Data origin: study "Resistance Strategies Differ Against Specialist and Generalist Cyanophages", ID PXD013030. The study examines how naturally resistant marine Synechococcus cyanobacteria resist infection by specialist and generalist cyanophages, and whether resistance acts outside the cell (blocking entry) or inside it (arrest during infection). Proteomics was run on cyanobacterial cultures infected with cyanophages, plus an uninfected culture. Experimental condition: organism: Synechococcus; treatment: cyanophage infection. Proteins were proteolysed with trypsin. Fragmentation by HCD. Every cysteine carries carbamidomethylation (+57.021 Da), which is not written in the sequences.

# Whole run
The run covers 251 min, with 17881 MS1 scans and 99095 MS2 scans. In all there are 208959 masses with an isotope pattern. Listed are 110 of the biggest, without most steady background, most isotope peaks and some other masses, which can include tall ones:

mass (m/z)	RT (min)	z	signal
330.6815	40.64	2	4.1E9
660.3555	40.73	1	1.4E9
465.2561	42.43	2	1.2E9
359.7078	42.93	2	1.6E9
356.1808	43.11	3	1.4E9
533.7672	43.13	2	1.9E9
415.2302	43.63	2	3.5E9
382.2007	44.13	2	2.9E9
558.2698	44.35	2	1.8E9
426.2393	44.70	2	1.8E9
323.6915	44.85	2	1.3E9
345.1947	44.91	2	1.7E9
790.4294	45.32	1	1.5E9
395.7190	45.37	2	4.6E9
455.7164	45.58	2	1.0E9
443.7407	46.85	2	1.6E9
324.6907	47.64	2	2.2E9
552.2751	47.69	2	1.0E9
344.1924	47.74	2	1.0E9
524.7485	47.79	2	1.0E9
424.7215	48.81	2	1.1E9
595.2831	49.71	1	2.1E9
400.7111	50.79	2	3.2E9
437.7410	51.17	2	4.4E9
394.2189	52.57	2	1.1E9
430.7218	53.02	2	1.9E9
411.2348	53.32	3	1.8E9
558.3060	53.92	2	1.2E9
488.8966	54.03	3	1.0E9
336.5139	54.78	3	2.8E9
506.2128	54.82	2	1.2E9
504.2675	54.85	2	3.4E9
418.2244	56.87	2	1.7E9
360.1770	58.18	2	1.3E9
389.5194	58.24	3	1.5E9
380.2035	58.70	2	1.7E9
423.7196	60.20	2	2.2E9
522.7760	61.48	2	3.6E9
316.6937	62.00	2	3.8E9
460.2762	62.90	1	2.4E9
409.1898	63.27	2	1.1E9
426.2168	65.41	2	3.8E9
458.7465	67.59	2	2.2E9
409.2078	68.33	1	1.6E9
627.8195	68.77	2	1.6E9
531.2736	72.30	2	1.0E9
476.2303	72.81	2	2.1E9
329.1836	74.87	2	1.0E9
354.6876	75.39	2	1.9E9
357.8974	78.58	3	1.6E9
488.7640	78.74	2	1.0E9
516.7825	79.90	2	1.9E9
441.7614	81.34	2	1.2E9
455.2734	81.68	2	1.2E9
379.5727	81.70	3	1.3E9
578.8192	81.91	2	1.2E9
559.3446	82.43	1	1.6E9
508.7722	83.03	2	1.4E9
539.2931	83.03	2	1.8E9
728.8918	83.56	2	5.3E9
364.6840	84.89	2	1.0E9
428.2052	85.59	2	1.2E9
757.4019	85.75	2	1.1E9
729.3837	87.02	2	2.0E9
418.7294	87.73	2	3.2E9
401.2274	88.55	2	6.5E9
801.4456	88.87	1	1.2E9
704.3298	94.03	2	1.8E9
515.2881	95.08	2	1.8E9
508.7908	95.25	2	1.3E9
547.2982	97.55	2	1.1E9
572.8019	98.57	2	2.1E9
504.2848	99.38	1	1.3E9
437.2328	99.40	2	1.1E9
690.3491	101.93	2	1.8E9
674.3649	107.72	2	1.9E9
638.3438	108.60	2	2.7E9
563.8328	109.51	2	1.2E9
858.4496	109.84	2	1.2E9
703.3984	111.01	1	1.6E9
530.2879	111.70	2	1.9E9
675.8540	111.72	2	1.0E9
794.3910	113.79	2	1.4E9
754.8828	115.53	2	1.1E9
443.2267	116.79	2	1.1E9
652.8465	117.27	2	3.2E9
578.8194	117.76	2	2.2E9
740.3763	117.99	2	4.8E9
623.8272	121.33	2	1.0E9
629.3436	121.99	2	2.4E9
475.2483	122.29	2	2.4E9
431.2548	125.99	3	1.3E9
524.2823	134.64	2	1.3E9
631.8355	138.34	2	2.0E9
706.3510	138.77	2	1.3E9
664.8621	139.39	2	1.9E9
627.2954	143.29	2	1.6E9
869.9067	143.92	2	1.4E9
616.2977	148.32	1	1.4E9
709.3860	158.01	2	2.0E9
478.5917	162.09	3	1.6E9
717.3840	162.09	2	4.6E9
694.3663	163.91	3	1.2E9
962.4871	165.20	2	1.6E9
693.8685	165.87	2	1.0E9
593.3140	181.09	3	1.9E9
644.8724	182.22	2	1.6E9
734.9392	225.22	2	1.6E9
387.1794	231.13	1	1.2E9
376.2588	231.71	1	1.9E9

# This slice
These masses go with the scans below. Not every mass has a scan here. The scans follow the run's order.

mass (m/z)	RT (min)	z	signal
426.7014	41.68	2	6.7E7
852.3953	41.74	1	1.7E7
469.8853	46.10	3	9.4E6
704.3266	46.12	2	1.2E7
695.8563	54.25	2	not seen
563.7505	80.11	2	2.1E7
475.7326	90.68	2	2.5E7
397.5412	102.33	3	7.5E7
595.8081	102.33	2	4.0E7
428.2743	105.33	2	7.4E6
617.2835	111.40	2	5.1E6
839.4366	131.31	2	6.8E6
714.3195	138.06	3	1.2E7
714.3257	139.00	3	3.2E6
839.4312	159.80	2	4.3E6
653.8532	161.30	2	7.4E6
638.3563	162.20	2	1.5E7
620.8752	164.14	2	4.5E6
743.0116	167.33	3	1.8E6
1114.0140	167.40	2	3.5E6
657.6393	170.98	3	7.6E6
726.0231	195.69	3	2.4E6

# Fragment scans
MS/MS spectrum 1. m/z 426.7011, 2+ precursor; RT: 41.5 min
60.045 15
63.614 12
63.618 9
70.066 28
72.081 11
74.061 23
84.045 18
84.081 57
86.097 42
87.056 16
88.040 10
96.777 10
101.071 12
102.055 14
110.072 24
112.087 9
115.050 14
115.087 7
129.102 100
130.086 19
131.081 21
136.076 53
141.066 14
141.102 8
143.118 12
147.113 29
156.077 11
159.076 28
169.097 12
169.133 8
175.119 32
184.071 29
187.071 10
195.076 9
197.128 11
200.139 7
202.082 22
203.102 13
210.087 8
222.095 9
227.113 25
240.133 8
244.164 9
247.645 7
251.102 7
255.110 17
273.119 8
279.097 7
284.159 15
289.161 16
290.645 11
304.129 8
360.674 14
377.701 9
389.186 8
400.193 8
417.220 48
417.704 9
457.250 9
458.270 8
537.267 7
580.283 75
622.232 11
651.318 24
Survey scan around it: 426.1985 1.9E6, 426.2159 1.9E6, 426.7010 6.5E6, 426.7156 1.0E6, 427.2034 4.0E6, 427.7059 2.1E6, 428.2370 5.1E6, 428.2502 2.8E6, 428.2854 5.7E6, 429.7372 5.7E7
Sequence: GGSAYQNR, 99%
Matched peaks:
* 60.045 = Imm-S
* 84.045 = Imm-Q-NH3
* 87.056 = a2
* 101.071 = Imm-Q
* 112.087 = Imm-R-NH3
* 115.050 = b2
* 136.076 = Imm-Y
* 175.119 = y1
* 184.071 = b3-H2O
* 202.082 = b3
* 255.110 = b4-H2O
* 273.119 = b4
* 289.161 = y2
* 290.645 = y4++
* 360.674 = y6-H2O++
* 389.186 = y7-H2O++
* 400.193 = y3-NH3
* 417.220 = y3
* 580.283 = y4
* 651.318 = y5

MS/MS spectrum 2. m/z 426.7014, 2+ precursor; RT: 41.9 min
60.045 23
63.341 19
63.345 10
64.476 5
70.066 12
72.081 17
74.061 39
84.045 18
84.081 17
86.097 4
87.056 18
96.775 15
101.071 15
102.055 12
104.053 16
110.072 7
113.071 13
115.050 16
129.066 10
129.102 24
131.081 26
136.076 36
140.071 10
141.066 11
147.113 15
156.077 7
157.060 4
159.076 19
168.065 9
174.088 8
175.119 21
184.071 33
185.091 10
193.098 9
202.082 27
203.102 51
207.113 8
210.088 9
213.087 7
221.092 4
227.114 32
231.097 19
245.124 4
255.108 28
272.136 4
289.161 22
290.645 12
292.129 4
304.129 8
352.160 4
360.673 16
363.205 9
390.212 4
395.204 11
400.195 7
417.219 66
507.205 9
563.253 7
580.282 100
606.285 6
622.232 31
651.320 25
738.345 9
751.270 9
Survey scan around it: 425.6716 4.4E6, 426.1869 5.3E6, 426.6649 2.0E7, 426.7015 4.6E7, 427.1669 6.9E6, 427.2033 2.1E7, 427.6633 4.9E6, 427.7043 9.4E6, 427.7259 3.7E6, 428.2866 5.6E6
The same precursor as scan 1 and at about the same time. The peaks in common include that scan's b2, b3, y1, y2, y3, y4, y4++ and y5.
Sequence: GGSAYQNR, 99%
Matched peaks:
* 60.045 = Imm-S
* 84.045 = Imm-Q-NH3
* 87.056 = a2
* 101.071 = Imm-Q
* 115.050 = b2
* 131.081 = internal SA-CO
* 136.076 = Imm-Y
* 141.066 = internal SA-H2O
* 159.076 = internal SA
* 174.088 = a3
* 175.119 = y1
* 184.071 = b3-H2O
* 202.082 = b3
* 255.108 = b4-H2O
* 272.136 = y2-NH3
* 289.161 = y2
* 290.645 = y4++
* 292.129 = internal YQ
* 360.673 = y6-H2O++
* 400.195 = y3-NH3
* 417.219 = y3
* 563.253 = y4-NH3
* 580.282 = y4
* 651.320 = y5
* 738.345 = y6

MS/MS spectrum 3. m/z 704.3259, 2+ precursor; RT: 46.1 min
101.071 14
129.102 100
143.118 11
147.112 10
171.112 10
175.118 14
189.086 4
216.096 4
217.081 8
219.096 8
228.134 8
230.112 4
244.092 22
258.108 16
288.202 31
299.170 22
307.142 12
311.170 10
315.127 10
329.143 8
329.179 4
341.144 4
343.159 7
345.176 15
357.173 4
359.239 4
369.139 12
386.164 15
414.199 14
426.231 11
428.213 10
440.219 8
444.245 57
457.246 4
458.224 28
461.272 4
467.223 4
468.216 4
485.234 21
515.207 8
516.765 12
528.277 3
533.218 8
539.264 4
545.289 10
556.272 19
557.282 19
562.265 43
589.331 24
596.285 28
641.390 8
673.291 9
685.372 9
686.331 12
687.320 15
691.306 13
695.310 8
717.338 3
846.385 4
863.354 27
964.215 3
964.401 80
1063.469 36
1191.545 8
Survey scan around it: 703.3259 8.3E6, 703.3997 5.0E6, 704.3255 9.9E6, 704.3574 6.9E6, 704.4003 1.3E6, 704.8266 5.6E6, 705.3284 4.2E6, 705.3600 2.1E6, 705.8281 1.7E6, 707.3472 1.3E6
Sequence: SEKVTGDEPGTCK, 99%
Matched peaks:
* 129.102 = y1-H2O
* 147.112 = y1
* 189.086 = a2
* 217.081 = b2
* 307.142 = y2
* 345.176 = b3
* 426.231 = b4-H2O
* 444.245 = b4
* 545.289 = b5
* 562.265 = y5
* 596.285 = y11++
* 673.291 = y6-H2O
* 691.306 = y6
* 695.310 = precursor-H2O++
* 717.338 = b7
* 846.385 = b8
* 863.354 = y8
* 964.401 = y9
* 1063.469 = y10

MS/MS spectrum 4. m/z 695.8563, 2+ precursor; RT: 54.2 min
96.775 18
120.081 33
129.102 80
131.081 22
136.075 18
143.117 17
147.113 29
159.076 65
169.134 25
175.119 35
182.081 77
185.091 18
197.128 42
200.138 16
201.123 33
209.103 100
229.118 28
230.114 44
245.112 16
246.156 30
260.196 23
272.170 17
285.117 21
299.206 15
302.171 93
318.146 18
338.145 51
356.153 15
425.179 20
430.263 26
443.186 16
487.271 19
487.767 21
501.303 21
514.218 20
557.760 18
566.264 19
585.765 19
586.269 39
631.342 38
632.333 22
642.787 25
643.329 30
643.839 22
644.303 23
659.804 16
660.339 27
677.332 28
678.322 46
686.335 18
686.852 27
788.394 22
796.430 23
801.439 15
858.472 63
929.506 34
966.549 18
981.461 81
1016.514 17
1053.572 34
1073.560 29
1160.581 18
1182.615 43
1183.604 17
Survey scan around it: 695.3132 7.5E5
Sequence: AHESGIHQDGVLK, 99%
Matched peaks:
* 129.102 = y1-H2O
* 147.113 = y1
* 209.103 = b2
* 260.196 = y2
* 338.145 = b3
* 425.179 = b4
* 566.264 = b11++
* 660.339 = y12++
* 686.852 = precursor-H2O++
* 796.430 = y7
* 966.549 = y9
* 1053.572 = y10
* 1182.615 = y11

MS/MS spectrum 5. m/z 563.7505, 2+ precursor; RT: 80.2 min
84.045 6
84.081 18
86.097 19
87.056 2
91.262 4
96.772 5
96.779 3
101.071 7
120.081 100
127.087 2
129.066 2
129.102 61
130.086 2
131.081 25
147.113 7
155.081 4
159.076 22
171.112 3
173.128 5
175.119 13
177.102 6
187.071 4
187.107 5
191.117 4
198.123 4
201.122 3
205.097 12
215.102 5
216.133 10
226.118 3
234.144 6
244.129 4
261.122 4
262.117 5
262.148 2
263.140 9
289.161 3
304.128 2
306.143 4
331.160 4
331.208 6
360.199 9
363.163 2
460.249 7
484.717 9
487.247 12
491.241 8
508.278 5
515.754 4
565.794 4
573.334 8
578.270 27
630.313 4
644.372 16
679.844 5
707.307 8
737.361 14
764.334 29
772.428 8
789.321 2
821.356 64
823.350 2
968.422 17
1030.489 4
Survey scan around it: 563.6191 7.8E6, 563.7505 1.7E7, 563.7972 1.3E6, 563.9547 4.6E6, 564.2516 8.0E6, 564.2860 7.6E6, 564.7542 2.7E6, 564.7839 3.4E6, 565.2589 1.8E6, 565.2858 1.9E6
Sequence: SAFGGESMANR, 99%
Matched peaks:
* 84.045 = Imm-E-H2O
* 87.056 = Imm-N
* 120.081 = Imm-F
* 131.081 = a2
* 159.076 = b2
* 175.119 = y1
* 177.102 = internal FG-CO
* 187.071 = internal GE
* 205.097 = internal FG
* 262.117 = internal FGG
* 289.161 = y2
* 306.143 = b3
* 360.199 = y3
* 363.163 = b4
* 484.717 = y9++
* 491.241 = y4
* 578.270 = y5
* 707.307 = y6
* 764.334 = y7
* 821.356 = y8
* 968.422 = y9

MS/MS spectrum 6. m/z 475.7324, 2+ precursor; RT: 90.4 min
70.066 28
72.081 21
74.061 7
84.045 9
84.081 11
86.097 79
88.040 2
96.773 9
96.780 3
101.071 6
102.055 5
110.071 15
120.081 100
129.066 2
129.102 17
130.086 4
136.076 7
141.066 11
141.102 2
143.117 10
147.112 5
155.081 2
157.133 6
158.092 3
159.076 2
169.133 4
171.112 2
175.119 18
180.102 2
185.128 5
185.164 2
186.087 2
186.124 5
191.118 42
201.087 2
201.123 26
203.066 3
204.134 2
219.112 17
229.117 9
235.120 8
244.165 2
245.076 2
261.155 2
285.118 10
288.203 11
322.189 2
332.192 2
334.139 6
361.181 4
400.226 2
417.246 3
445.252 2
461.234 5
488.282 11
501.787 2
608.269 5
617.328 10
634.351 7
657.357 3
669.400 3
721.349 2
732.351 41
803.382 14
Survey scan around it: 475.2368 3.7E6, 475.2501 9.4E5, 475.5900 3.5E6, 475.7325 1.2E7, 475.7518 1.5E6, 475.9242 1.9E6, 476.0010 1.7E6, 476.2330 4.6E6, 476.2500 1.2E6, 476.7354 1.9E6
Sequence: FADEAELR, 99%
Matched peaks:
* 84.045 = Imm-E-H2O
* 86.097 = Imm-L/I
* 88.040 = Imm-D
* 102.055 = Imm-E
* 120.081 = Imm-F
* 158.092 = y1-NH3
* 175.119 = y1
* 191.118 = a2
* 201.087 = internal EA
* 219.112 = b2
* 245.076 = internal DE
* 288.203 = y2
* 334.139 = b3
* 417.246 = y3
* 488.282 = y4
* 617.328 = y5
* 732.351 = y6
* 803.382 = y7

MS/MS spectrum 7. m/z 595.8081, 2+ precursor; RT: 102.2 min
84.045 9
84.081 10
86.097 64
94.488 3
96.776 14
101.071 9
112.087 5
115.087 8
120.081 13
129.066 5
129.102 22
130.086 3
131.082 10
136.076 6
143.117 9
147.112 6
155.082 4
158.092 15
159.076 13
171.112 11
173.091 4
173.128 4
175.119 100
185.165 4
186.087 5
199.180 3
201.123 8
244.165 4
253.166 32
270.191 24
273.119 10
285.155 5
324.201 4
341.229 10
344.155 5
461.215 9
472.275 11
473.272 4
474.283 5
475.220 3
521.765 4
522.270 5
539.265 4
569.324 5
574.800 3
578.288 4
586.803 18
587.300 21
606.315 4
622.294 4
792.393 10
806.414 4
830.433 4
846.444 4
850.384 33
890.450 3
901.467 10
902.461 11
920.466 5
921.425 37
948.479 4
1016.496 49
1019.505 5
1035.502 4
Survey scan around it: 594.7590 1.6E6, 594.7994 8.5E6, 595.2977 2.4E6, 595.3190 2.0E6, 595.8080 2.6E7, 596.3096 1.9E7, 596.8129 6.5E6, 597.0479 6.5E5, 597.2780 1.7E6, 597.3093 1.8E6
Sequence: LRAPMFNADR, 99%
Matched peaks:
* 86.097 = Imm-L/I
* 112.087 = Imm-R-NH3
* 120.081 = Imm-F
* 158.092 = y1-NH3
* 175.119 = y1
* 186.087 = internal NA
* 253.166 = b2-NH3
* 270.191 = b2
* 273.119 = y2-NH3
* 324.201 = b3-NH3
* 341.229 = b3
* 344.155 = y3-NH3
* 461.215 = y8++
* 475.220 = y4
* 539.265 = y9++
* 569.324 = b5
* 586.803 = precursor-H2O++
* 587.300 = precursor-NH3++
* 622.294 = y5
* 830.433 = b7
* 850.384 = y7
* 901.467 = b8
* 921.425 = y8
* 1016.496 = b9

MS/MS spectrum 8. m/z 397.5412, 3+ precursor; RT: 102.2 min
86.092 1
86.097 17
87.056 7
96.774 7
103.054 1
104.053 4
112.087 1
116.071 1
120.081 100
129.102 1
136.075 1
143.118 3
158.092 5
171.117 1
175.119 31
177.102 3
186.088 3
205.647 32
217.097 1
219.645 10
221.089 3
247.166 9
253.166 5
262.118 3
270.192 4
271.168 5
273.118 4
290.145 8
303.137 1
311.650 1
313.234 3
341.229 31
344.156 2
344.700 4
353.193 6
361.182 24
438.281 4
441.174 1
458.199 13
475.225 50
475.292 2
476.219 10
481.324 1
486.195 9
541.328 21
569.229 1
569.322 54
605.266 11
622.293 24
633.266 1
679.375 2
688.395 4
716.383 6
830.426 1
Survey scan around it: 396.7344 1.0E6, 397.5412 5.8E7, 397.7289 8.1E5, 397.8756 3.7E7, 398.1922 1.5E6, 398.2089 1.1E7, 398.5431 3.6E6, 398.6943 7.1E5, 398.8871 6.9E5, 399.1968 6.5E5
Same neutral mass as scan 7, at another charge and at about the same time. The peaks in common include that scan's b2, b3, b5, b7, y1, y4 and y5.
Sequence: LRAPMFNADR, 99%
Matched peaks:
* 86.097 = Imm-L/I
* 87.056 = Imm-N
* 104.053 = Imm-M
* 112.087 = Imm-R-NH3
* 120.081 = Imm-F
* 158.092 = y1-NH3
* 171.117 = b3++
* 175.119 = y1
* 186.088 = internal NA
* 219.645 = b4++
* 253.166 = b2-NH3
* 262.118 = internal FN
* 270.192 = b2
* 273.118 = y2-NH3
* 290.145 = y2
* 303.137 = y5-NH3++
* 311.650 = y5++
* 313.234 = a3
* 341.229 = b3
* 344.156 = y3-NH3
* 361.182 = y3
* 438.281 = b4
* 458.199 = y4-NH3
* 475.225 = y4
* 541.328 = a5
* 569.322 = b5
* 605.266 = y5-NH3
* 622.293 = y5
* 688.395 = a6
* 716.383 = b6
* 830.426 = b7

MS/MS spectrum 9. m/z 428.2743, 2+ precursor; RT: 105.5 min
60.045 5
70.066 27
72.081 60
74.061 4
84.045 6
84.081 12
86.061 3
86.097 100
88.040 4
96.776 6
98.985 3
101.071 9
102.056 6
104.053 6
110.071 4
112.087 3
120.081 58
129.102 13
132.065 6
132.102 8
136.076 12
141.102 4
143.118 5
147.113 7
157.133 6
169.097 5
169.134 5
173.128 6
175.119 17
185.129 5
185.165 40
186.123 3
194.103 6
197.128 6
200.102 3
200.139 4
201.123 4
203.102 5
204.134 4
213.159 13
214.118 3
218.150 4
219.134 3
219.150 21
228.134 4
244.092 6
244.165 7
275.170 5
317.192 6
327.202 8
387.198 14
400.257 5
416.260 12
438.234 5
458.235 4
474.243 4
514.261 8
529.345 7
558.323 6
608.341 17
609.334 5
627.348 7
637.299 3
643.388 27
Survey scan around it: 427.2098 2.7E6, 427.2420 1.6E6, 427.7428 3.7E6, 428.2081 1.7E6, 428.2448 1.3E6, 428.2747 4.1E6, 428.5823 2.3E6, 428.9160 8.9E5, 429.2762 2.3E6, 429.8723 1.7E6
Sequence: LVNLVAAR, 95%
Matched peaks:
* 72.081 = Imm-V
* 86.097 = Imm-L/I
* 112.087 = Imm-R-NH3
* 175.119 = y1
* 185.165 = a2
* 186.123 = internal VN-CO
* 200.139 = internal NL-CO
* 213.159 = b2
* 214.118 = internal VN
* 228.134 = internal NL
* 317.192 = y3
* 327.202 = b3
* 416.260 = y4
* 529.345 = y5
* 643.388 = y6

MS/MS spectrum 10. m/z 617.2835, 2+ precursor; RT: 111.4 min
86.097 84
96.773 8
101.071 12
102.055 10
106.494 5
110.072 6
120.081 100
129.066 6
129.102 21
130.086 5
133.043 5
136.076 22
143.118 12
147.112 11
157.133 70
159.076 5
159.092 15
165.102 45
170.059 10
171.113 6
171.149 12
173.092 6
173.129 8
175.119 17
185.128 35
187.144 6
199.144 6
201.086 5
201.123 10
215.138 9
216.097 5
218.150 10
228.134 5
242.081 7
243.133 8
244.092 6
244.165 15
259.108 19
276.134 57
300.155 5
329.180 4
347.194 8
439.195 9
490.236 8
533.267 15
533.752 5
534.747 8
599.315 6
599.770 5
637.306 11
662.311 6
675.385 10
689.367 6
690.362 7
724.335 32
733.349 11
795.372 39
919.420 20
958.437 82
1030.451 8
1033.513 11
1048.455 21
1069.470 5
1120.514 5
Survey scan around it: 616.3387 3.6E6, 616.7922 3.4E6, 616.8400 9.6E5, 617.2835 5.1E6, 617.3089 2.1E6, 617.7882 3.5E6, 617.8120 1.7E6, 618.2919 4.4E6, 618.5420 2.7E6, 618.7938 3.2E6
Sequence: FQYASFNNSR, 99%
Matched peaks:
* 101.071 = Imm-Q
* 120.081 = Imm-F
* 136.076 = Imm-Y
* 175.119 = y1
* 259.108 = b2-NH3
* 276.134 = b2
* 439.195 = b3
* 490.236 = y4
* 534.747 = y9-H2O++
* 637.306 = y5
* 724.335 = y6
* 795.372 = y7
* 958.437 = y8
* 1069.470 = y9-NH3

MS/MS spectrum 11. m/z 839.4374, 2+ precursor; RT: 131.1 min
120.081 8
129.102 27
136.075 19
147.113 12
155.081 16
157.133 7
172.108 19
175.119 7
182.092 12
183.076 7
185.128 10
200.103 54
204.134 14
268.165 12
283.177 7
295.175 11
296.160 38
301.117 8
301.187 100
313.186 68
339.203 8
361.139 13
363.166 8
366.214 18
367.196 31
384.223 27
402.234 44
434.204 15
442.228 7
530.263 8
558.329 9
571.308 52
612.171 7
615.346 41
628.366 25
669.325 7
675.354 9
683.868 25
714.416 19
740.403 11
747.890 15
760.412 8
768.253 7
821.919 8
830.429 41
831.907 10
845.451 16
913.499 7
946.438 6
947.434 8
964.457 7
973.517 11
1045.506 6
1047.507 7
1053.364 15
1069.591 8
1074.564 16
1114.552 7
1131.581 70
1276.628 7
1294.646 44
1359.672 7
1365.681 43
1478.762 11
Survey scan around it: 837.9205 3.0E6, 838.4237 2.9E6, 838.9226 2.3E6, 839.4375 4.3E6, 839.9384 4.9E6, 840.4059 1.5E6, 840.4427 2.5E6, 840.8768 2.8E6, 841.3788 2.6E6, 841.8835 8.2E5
Sequence: QAIAYGTQMVGGVTPGK, 99%
Matched peaks:
* 129.102 = y1-H2O
* 136.075 = Imm-Y
* 147.113 = y1
* 155.081 = internal PG
* 157.133 = internal AI-CO
* 172.108 = a2
* 182.092 = b2-H2O
* 183.076 = b2-NH3
* 185.128 = internal AI
* 200.103 = b2
* 204.134 = y2
* 283.177 = y3-H2O
* 295.175 = b3-H2O
* 296.160 = b3-NH3
* 301.187 = y3
* 313.186 = b3
* 366.214 = b4-H2O
* 367.196 = b4-NH3
* 384.223 = b4
* 402.234 = y4
* 530.263 = b5-NH3
* 558.329 = y6
* 615.346 = y7
* 714.416 = y8
* 830.429 = precursor-H2O++
* 845.451 = y9
* 946.438 = b9-H2O
* 947.434 = b9-NH3
* 964.457 = b9
* 973.517 = y10
* 1045.506 = b10-H2O
* 1074.564 = y11
* 1114.552 = y12-NH3
* 1131.581 = y12
* 1276.628 = b13
* 1294.646 = y13
* 1359.672 = b14-H2O
* 1365.681 = y14
* 1478.762 = y15

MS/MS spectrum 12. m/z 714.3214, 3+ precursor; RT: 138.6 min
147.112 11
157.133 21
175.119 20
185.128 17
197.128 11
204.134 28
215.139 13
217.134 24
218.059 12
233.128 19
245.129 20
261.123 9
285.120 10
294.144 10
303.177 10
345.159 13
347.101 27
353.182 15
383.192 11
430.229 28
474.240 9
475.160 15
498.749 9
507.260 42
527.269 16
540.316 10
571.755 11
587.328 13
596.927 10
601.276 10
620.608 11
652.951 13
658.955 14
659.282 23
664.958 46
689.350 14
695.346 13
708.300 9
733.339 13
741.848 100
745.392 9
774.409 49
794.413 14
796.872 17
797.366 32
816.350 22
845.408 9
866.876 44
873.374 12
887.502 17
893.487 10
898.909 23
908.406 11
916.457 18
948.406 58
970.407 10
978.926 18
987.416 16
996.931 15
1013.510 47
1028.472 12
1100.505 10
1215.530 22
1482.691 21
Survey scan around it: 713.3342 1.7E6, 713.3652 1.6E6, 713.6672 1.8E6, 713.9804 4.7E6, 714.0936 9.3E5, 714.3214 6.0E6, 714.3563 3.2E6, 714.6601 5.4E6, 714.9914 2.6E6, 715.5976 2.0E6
Sequence: LACGEQPAVDLNCWSHQR, 90%
Matched peaks:
* 157.133 = a2
* 175.119 = y1
* 185.128 = b2
* 303.177 = y2
* 345.159 = b3
* 347.101 = internal CGE
* 383.192 = internal PAVD
* 475.160 = internal CGEQ
* 527.269 = y4
* 652.951 = y16+++
* 659.282 = b6
* 733.339 = y12-NH3++
* 741.848 = y12++
* 796.872 = y13-H2O++
* 797.366 = y13-NH3++
* 873.374 = y6
* 898.909 = y15++
* 978.926 = y16++
* 987.416 = y7
* 1100.505 = y8
* 1215.530 = y9
* 1482.691 = y12

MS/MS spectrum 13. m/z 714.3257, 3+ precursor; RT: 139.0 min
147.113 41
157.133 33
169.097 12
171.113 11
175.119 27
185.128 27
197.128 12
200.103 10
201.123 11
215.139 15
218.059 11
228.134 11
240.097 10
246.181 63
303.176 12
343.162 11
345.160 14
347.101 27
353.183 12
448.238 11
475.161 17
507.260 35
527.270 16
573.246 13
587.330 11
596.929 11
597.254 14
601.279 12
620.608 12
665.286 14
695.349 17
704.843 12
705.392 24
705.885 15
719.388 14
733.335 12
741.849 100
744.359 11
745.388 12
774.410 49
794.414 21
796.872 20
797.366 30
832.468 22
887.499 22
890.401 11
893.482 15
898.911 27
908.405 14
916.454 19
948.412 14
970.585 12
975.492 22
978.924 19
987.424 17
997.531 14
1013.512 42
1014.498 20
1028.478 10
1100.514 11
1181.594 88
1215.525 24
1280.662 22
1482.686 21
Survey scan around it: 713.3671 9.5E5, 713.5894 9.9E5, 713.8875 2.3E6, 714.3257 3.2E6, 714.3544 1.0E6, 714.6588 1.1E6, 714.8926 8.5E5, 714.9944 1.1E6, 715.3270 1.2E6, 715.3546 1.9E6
The same precursor as scan 12 and at about the same time. Recurring here: that scan's y4, y7, y8, y9, y12, y12++, y15++ and y16++.
Sequence: LACGEQPAVDLNCWSHQR, 99%
Matched peaks:
* 157.133 = a2
* 175.119 = y1
* 185.128 = b2
* 303.176 = y2
* 343.162 = internal DLN
* 345.160 = b3
* 347.101 = internal CGE
* 475.161 = internal CGEQ
* 527.270 = y4
* 695.349 = y5-H2O
* 733.335 = y12-NH3++
* 741.849 = y12++
* 796.872 = y13-H2O++
* 797.366 = y13-NH3++
* 890.401 = y15-NH3++
* 898.911 = y15++
* 978.924 = y16++
* 987.424 = y7
* 1100.514 = y8
* 1215.525 = y9
* 1482.686 = y12

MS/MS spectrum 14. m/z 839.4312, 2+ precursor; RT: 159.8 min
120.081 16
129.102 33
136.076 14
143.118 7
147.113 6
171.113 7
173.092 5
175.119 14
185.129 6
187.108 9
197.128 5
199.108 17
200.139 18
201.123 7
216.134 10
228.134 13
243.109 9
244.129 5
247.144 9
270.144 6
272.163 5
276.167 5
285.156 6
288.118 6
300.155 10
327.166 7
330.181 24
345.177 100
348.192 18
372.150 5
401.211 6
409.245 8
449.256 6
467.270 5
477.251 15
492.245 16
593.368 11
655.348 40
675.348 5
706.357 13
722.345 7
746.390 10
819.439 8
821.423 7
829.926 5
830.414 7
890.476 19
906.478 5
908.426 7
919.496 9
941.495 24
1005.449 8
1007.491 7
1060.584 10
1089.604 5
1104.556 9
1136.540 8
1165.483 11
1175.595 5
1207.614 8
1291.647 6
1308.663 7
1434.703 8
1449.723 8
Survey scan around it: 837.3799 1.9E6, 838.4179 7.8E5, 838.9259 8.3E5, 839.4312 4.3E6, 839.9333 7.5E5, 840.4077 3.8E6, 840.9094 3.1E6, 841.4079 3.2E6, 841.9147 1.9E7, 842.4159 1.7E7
Sequence: GEILKEVWGYTPER at M+1, 90%
Matched peaks:
* 136.076 = Imm-Y
* 175.119 = y1
* 272.163 = a3
* 300.155 = b3
* 401.211 = y3
* 722.345 = y6
* 829.926 = precursor-H2O++
* 830.414 = precursor-NH3++
* 908.426 = y7
* 1007.491 = y8
* 1136.540 = y9

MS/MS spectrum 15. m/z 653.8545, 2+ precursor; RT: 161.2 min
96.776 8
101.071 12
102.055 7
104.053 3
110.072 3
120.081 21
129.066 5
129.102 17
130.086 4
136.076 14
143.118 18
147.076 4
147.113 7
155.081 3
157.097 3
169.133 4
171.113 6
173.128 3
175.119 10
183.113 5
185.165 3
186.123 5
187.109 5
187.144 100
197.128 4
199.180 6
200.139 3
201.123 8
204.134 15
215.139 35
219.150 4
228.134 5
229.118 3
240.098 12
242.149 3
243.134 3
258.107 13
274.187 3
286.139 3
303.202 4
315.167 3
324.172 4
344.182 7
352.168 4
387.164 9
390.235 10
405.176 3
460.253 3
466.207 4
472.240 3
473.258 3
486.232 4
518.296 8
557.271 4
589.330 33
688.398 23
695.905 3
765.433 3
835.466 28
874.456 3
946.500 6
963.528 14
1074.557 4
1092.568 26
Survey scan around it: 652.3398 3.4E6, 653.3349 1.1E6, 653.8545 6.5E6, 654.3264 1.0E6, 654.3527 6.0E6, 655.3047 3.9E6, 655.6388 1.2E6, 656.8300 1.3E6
Sequence: TIEQFVAQSVGK, 99%
Matched peaks:
* 101.071 = Imm-Q
* 102.055 = Imm-E
* 120.081 = Imm-F
* 129.102 = y1-H2O
* 130.086 = y1-NH3
* 143.118 = internal VA-CO
* 147.113 = y1
* 157.097 = internal VG
* 171.113 = internal VA
* 186.123 = y2-H2O
* 187.109 = y2-NH3
* 187.144 = a2
* 197.128 = b2-H2O
* 204.134 = y2
* 215.139 = b2
* 240.098 = internal EQ-H2O
* 243.134 = internal IE
* 258.107 = internal EQ
* 303.202 = y3
* 315.167 = internal QSV
* 344.182 = b3
* 387.164 = internal EQF-H2O
* 390.235 = y4
* 405.176 = internal EQF
* 472.240 = b4
* 473.258 = y9-H2O++
* 518.296 = y5
* 589.330 = y6
* 688.398 = y7
* 835.466 = y8
* 946.500 = y9-NH3
* 963.528 = y9
* 1074.557 = y10-H2O
* 1092.568 = y10

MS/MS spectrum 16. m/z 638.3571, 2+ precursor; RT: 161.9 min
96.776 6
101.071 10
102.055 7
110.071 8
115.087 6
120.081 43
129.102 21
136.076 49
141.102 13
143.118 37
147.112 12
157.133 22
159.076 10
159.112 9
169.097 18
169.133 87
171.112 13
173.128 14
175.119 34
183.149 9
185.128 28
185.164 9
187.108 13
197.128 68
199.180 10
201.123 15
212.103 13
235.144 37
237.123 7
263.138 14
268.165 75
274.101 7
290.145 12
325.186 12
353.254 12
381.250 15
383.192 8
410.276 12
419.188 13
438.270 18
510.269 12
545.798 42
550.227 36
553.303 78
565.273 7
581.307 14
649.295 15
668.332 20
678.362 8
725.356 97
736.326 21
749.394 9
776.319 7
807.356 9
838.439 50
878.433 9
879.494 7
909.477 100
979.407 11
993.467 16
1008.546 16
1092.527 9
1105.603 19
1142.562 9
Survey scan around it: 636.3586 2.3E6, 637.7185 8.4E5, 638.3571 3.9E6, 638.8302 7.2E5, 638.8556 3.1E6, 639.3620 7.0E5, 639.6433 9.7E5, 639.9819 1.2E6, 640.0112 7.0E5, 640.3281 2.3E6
Sequence: GIPVALGSAFTSR, 99%
Matched peaks:
* 120.081 = Imm-F
* 143.118 = a2
* 157.133 = internal AL-CO
* 159.076 = internal SA
* 169.133 = internal PV-CO
* 171.112 = b2
* 175.119 = y1
* 185.128 = internal AL
* 197.128 = internal PV
* 268.165 = b3
* 381.250 = internal IPVA
* 410.276 = a5
* 438.270 = b5
* 510.269 = y4
* 553.303 = y11++
* 581.307 = y5
* 668.332 = y6
* 725.356 = y7
* 838.439 = y8
* 909.477 = y9
* 1008.546 = y10
* 1105.603 = y11

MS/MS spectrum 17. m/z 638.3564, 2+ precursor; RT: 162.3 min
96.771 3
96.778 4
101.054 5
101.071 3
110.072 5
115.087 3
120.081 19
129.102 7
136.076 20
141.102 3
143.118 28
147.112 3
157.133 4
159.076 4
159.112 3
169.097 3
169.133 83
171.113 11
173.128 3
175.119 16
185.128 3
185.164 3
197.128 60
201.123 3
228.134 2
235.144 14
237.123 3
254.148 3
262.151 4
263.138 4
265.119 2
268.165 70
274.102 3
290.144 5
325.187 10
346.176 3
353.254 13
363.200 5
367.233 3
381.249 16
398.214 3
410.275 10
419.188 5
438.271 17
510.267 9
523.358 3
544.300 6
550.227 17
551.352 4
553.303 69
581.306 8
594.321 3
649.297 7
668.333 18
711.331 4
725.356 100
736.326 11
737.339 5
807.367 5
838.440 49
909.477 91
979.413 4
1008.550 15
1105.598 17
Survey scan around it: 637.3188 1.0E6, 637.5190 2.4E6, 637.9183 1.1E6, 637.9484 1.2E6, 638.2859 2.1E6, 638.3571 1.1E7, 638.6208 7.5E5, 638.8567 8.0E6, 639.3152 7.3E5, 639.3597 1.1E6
Same precursor as scan 16 and at about the same time. Shared peaks include that scan's y5, y6, y7, y8, y9, y10, y11 and y11++.
Sequence: GIPVALGSAFTSR, 99%
Matched peaks:
* 120.081 = Imm-F
* 143.118 = a2
* 157.133 = internal AL-CO
* 159.076 = internal SA
* 169.133 = internal PV-CO
* 171.113 = b2
* 175.119 = y1
* 185.128 = internal AL
* 197.128 = internal PV
* 262.151 = y2
* 268.165 = b3
* 346.176 = y3-NH3
* 363.200 = y3
* 367.233 = b4
* 381.249 = internal IPVA
* 410.275 = a5
* 438.271 = b5
* 510.267 = y4
* 523.358 = a6
* 544.300 = y11-H2O++
* 551.352 = b6
* 553.303 = y11++
* 581.306 = y5
* 668.333 = y6
* 725.356 = y7
* 838.440 = y8
* 909.477 = y9
* 1008.550 = y10
* 1105.598 = y11

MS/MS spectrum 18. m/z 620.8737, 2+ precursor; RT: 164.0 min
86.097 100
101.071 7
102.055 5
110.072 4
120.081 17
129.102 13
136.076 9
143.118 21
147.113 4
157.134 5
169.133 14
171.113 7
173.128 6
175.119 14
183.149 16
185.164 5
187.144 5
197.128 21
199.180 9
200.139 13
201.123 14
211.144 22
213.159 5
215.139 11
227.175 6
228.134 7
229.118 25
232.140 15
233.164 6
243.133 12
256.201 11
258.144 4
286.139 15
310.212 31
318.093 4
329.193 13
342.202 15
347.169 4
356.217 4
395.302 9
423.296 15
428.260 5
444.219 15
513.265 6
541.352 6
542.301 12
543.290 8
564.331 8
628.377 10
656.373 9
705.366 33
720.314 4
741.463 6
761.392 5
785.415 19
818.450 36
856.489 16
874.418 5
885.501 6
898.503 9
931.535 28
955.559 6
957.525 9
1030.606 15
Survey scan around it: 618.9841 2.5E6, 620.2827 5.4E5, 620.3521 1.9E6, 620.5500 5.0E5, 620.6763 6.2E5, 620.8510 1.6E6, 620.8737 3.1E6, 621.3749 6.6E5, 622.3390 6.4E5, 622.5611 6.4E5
Sequence: LPVILYNVPGR, 99%
Matched peaks:
* 86.097 = Imm-L/I
* 136.076 = Imm-Y
* 169.133 = internal PV-CO
* 175.119 = y1
* 183.149 = a2
* 185.164 = internal VI-CO
* 197.128 = internal PV
* 199.180 = internal IL-CO
* 211.144 = b2
* 213.159 = internal VI
* 227.175 = internal IL
* 232.140 = y2
* 310.212 = b3
* 329.193 = y3
* 395.302 = a4
* 423.296 = b4
* 428.260 = y4
* 542.301 = y5
* 564.331 = y10++
* 705.366 = y6
* 818.450 = y7
* 931.535 = y8
* 1030.606 = y9

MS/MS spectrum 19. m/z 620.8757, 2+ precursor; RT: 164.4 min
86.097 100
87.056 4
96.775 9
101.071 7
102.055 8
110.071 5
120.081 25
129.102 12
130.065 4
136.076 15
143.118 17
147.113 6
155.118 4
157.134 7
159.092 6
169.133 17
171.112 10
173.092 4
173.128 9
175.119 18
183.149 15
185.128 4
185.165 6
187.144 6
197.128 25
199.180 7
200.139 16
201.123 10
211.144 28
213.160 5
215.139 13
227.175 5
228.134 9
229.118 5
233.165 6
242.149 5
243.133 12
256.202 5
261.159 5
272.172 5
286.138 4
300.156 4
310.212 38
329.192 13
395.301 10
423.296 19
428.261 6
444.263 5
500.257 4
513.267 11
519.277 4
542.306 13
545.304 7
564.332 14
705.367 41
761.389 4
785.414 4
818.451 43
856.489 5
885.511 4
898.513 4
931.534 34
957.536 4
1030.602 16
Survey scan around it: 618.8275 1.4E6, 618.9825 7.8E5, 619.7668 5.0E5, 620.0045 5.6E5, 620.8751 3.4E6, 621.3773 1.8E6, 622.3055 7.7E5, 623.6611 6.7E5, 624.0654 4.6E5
The same precursor as scan 18 and at about the same time. The peaks in common include that scan's y3, y4, y5, y6, y7, y8, y9 and y10++.
Sequence: LPVILYNVPGR, 99%
Matched peaks:
* 86.097 = Imm-L/I
* 87.056 = Imm-N
* 136.076 = Imm-Y
* 169.133 = internal PV-CO
* 175.119 = y1
* 183.149 = a2
* 185.165 = internal VI-CO
* 197.128 = internal PV
* 199.180 = internal IL-CO
* 211.144 = b2
* 213.160 = internal VI
* 227.175 = internal IL
* 310.212 = b3
* 329.192 = y3
* 395.301 = a4
* 423.296 = b4
* 428.261 = y4
* 542.306 = y5
* 564.332 = y10++
* 705.367 = y6
* 818.451 = y7
* 931.534 = y8
* 1030.602 = y9

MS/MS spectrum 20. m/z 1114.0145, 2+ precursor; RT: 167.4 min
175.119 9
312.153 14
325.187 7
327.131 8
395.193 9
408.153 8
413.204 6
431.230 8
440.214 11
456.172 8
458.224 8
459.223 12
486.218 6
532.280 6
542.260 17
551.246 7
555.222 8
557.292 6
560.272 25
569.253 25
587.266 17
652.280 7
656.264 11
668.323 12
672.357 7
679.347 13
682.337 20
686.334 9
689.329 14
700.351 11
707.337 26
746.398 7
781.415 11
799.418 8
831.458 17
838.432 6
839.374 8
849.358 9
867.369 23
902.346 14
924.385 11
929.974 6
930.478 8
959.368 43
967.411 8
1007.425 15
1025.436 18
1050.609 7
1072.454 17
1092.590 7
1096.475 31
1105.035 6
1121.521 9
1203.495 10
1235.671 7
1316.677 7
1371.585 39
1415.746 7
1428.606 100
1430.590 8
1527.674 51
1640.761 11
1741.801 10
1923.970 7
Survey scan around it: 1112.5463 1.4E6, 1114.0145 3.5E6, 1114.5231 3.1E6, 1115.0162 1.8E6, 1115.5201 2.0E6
Sequence: IEDGATIVGPAMIGPSCHICE, 90%
Matched peaks:
* 325.187 = internal VGPA
* 458.224 = a5
* 486.218 = b5
* 569.253 = b6-H2O
* 587.266 = b6
* 672.357 = a7
* 682.337 = b7-H2O
* 700.351 = b7
* 781.415 = b8-H2O
* 799.418 = b8
* 838.432 = b9-H2O
* 902.346 = y7
* 959.368 = y8
* 1072.454 = y9
* 1203.495 = y10
* 1371.585 = y12
* 1428.606 = y13
* 1527.674 = y14
* 1640.761 = y15
* 1741.801 = y16

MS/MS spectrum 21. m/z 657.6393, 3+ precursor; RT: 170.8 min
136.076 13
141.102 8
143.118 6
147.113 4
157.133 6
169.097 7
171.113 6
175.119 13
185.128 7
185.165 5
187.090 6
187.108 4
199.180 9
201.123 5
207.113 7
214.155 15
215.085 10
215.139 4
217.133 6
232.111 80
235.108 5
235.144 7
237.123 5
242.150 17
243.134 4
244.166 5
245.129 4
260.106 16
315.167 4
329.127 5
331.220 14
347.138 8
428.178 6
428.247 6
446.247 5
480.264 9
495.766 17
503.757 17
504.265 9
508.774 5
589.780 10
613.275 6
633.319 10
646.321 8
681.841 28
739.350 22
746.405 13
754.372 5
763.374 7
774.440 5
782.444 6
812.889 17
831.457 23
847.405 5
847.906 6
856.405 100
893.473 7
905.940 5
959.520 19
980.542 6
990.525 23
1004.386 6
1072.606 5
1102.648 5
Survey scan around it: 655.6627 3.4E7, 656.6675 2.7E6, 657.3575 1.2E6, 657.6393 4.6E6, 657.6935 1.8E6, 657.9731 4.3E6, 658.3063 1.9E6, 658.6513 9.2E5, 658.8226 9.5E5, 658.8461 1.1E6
Sequence: CVSFDALGDQVFADDRR, 99%
Matched peaks:
* 143.118 = internal LG-CO
* 157.133 = internal AL-CO
* 169.097 = internal VS-H2O
* 171.113 = internal LG
* 175.119 = y1
* 185.128 = internal AL
* 187.108 = internal VS
* 207.113 = internal SF-CO
* 232.111 = a2
* 235.108 = internal SF
* 242.150 = internal ALG
* 260.106 = b2
* 329.127 = b3-H2O
* 331.220 = y2
* 347.138 = b3
* 446.247 = y3
* 503.757 = y8++
* 589.780 = y10++
* 646.321 = y11++
* 681.841 = y12++
* 739.350 = y13++
* 812.889 = y14++
* 847.405 = y15-H2O++
* 847.906 = y15-H2O++ isotope
* 856.405 = y15++
* 905.940 = y16++

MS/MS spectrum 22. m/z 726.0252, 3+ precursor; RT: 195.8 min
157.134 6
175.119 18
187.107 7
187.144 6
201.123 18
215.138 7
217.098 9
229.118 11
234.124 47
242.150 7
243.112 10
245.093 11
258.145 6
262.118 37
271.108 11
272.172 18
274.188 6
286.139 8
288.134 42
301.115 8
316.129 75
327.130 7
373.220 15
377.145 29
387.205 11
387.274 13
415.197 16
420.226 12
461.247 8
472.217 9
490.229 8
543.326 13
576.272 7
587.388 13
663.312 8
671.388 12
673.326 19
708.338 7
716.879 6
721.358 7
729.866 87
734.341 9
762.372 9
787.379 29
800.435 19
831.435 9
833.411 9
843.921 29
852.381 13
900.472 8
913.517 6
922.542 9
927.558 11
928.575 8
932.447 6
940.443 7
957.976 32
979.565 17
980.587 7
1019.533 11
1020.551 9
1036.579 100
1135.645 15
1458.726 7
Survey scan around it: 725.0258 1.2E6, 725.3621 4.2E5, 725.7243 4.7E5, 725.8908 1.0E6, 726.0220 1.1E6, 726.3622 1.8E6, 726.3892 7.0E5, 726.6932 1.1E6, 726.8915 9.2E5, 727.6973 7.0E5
Sequence: NFDIIDPNDIEKVQDCLK, 99%
Matched peaks:
* 234.124 = a2
* 245.093 = b2-NH3
* 262.118 = b2
* 327.130 = internal DPN
* 377.145 = b3
* 420.226 = y3
* 472.217 = b4-H2O
* 490.229 = b4
* 663.312 = y5
* 721.358 = y12-NH3++
* 729.866 = y12++
* 787.379 = y13++
* 843.921 = y14++
* 900.472 = y15++
* 957.976 = y16++
* 1458.726 = y12

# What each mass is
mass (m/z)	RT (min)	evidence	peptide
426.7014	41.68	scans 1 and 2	GGSAYQNR
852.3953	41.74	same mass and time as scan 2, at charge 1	GGSAYQNR
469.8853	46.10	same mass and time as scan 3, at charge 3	SEKVTGDEPGTCK
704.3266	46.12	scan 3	SEKVTGDEPGTCK
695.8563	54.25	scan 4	AHESGIHQDGVLK
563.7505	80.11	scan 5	SAFGGESMANR
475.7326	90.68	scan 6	FADEAELR
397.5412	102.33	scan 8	LRAPMFNADR
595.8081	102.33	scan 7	LRAPMFNADR
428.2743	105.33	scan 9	LVNLVAAR
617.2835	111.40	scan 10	FQYASFNNSR
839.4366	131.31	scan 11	QAIAYGTQMVGGVTPGK
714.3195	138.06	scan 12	LACGEQPAVDLNCWSHQR
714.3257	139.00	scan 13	LACGEQPAVDLNCWSHQR
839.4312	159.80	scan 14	GEILKEVWGYTPER at M+1
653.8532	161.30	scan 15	TIEQFVAQSVGK
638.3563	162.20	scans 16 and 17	GIPVALGSAFTSR
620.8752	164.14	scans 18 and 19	LPVILYNVPGR
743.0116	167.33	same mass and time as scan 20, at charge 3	IEDGATIVGPAMIGPSCHICE
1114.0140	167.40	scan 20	IEDGATIVGPAMIGPSCHICE
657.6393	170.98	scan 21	CVSFDALGDQVFADDRR
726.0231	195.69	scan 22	NFDIIDPNDIEKVQDCLK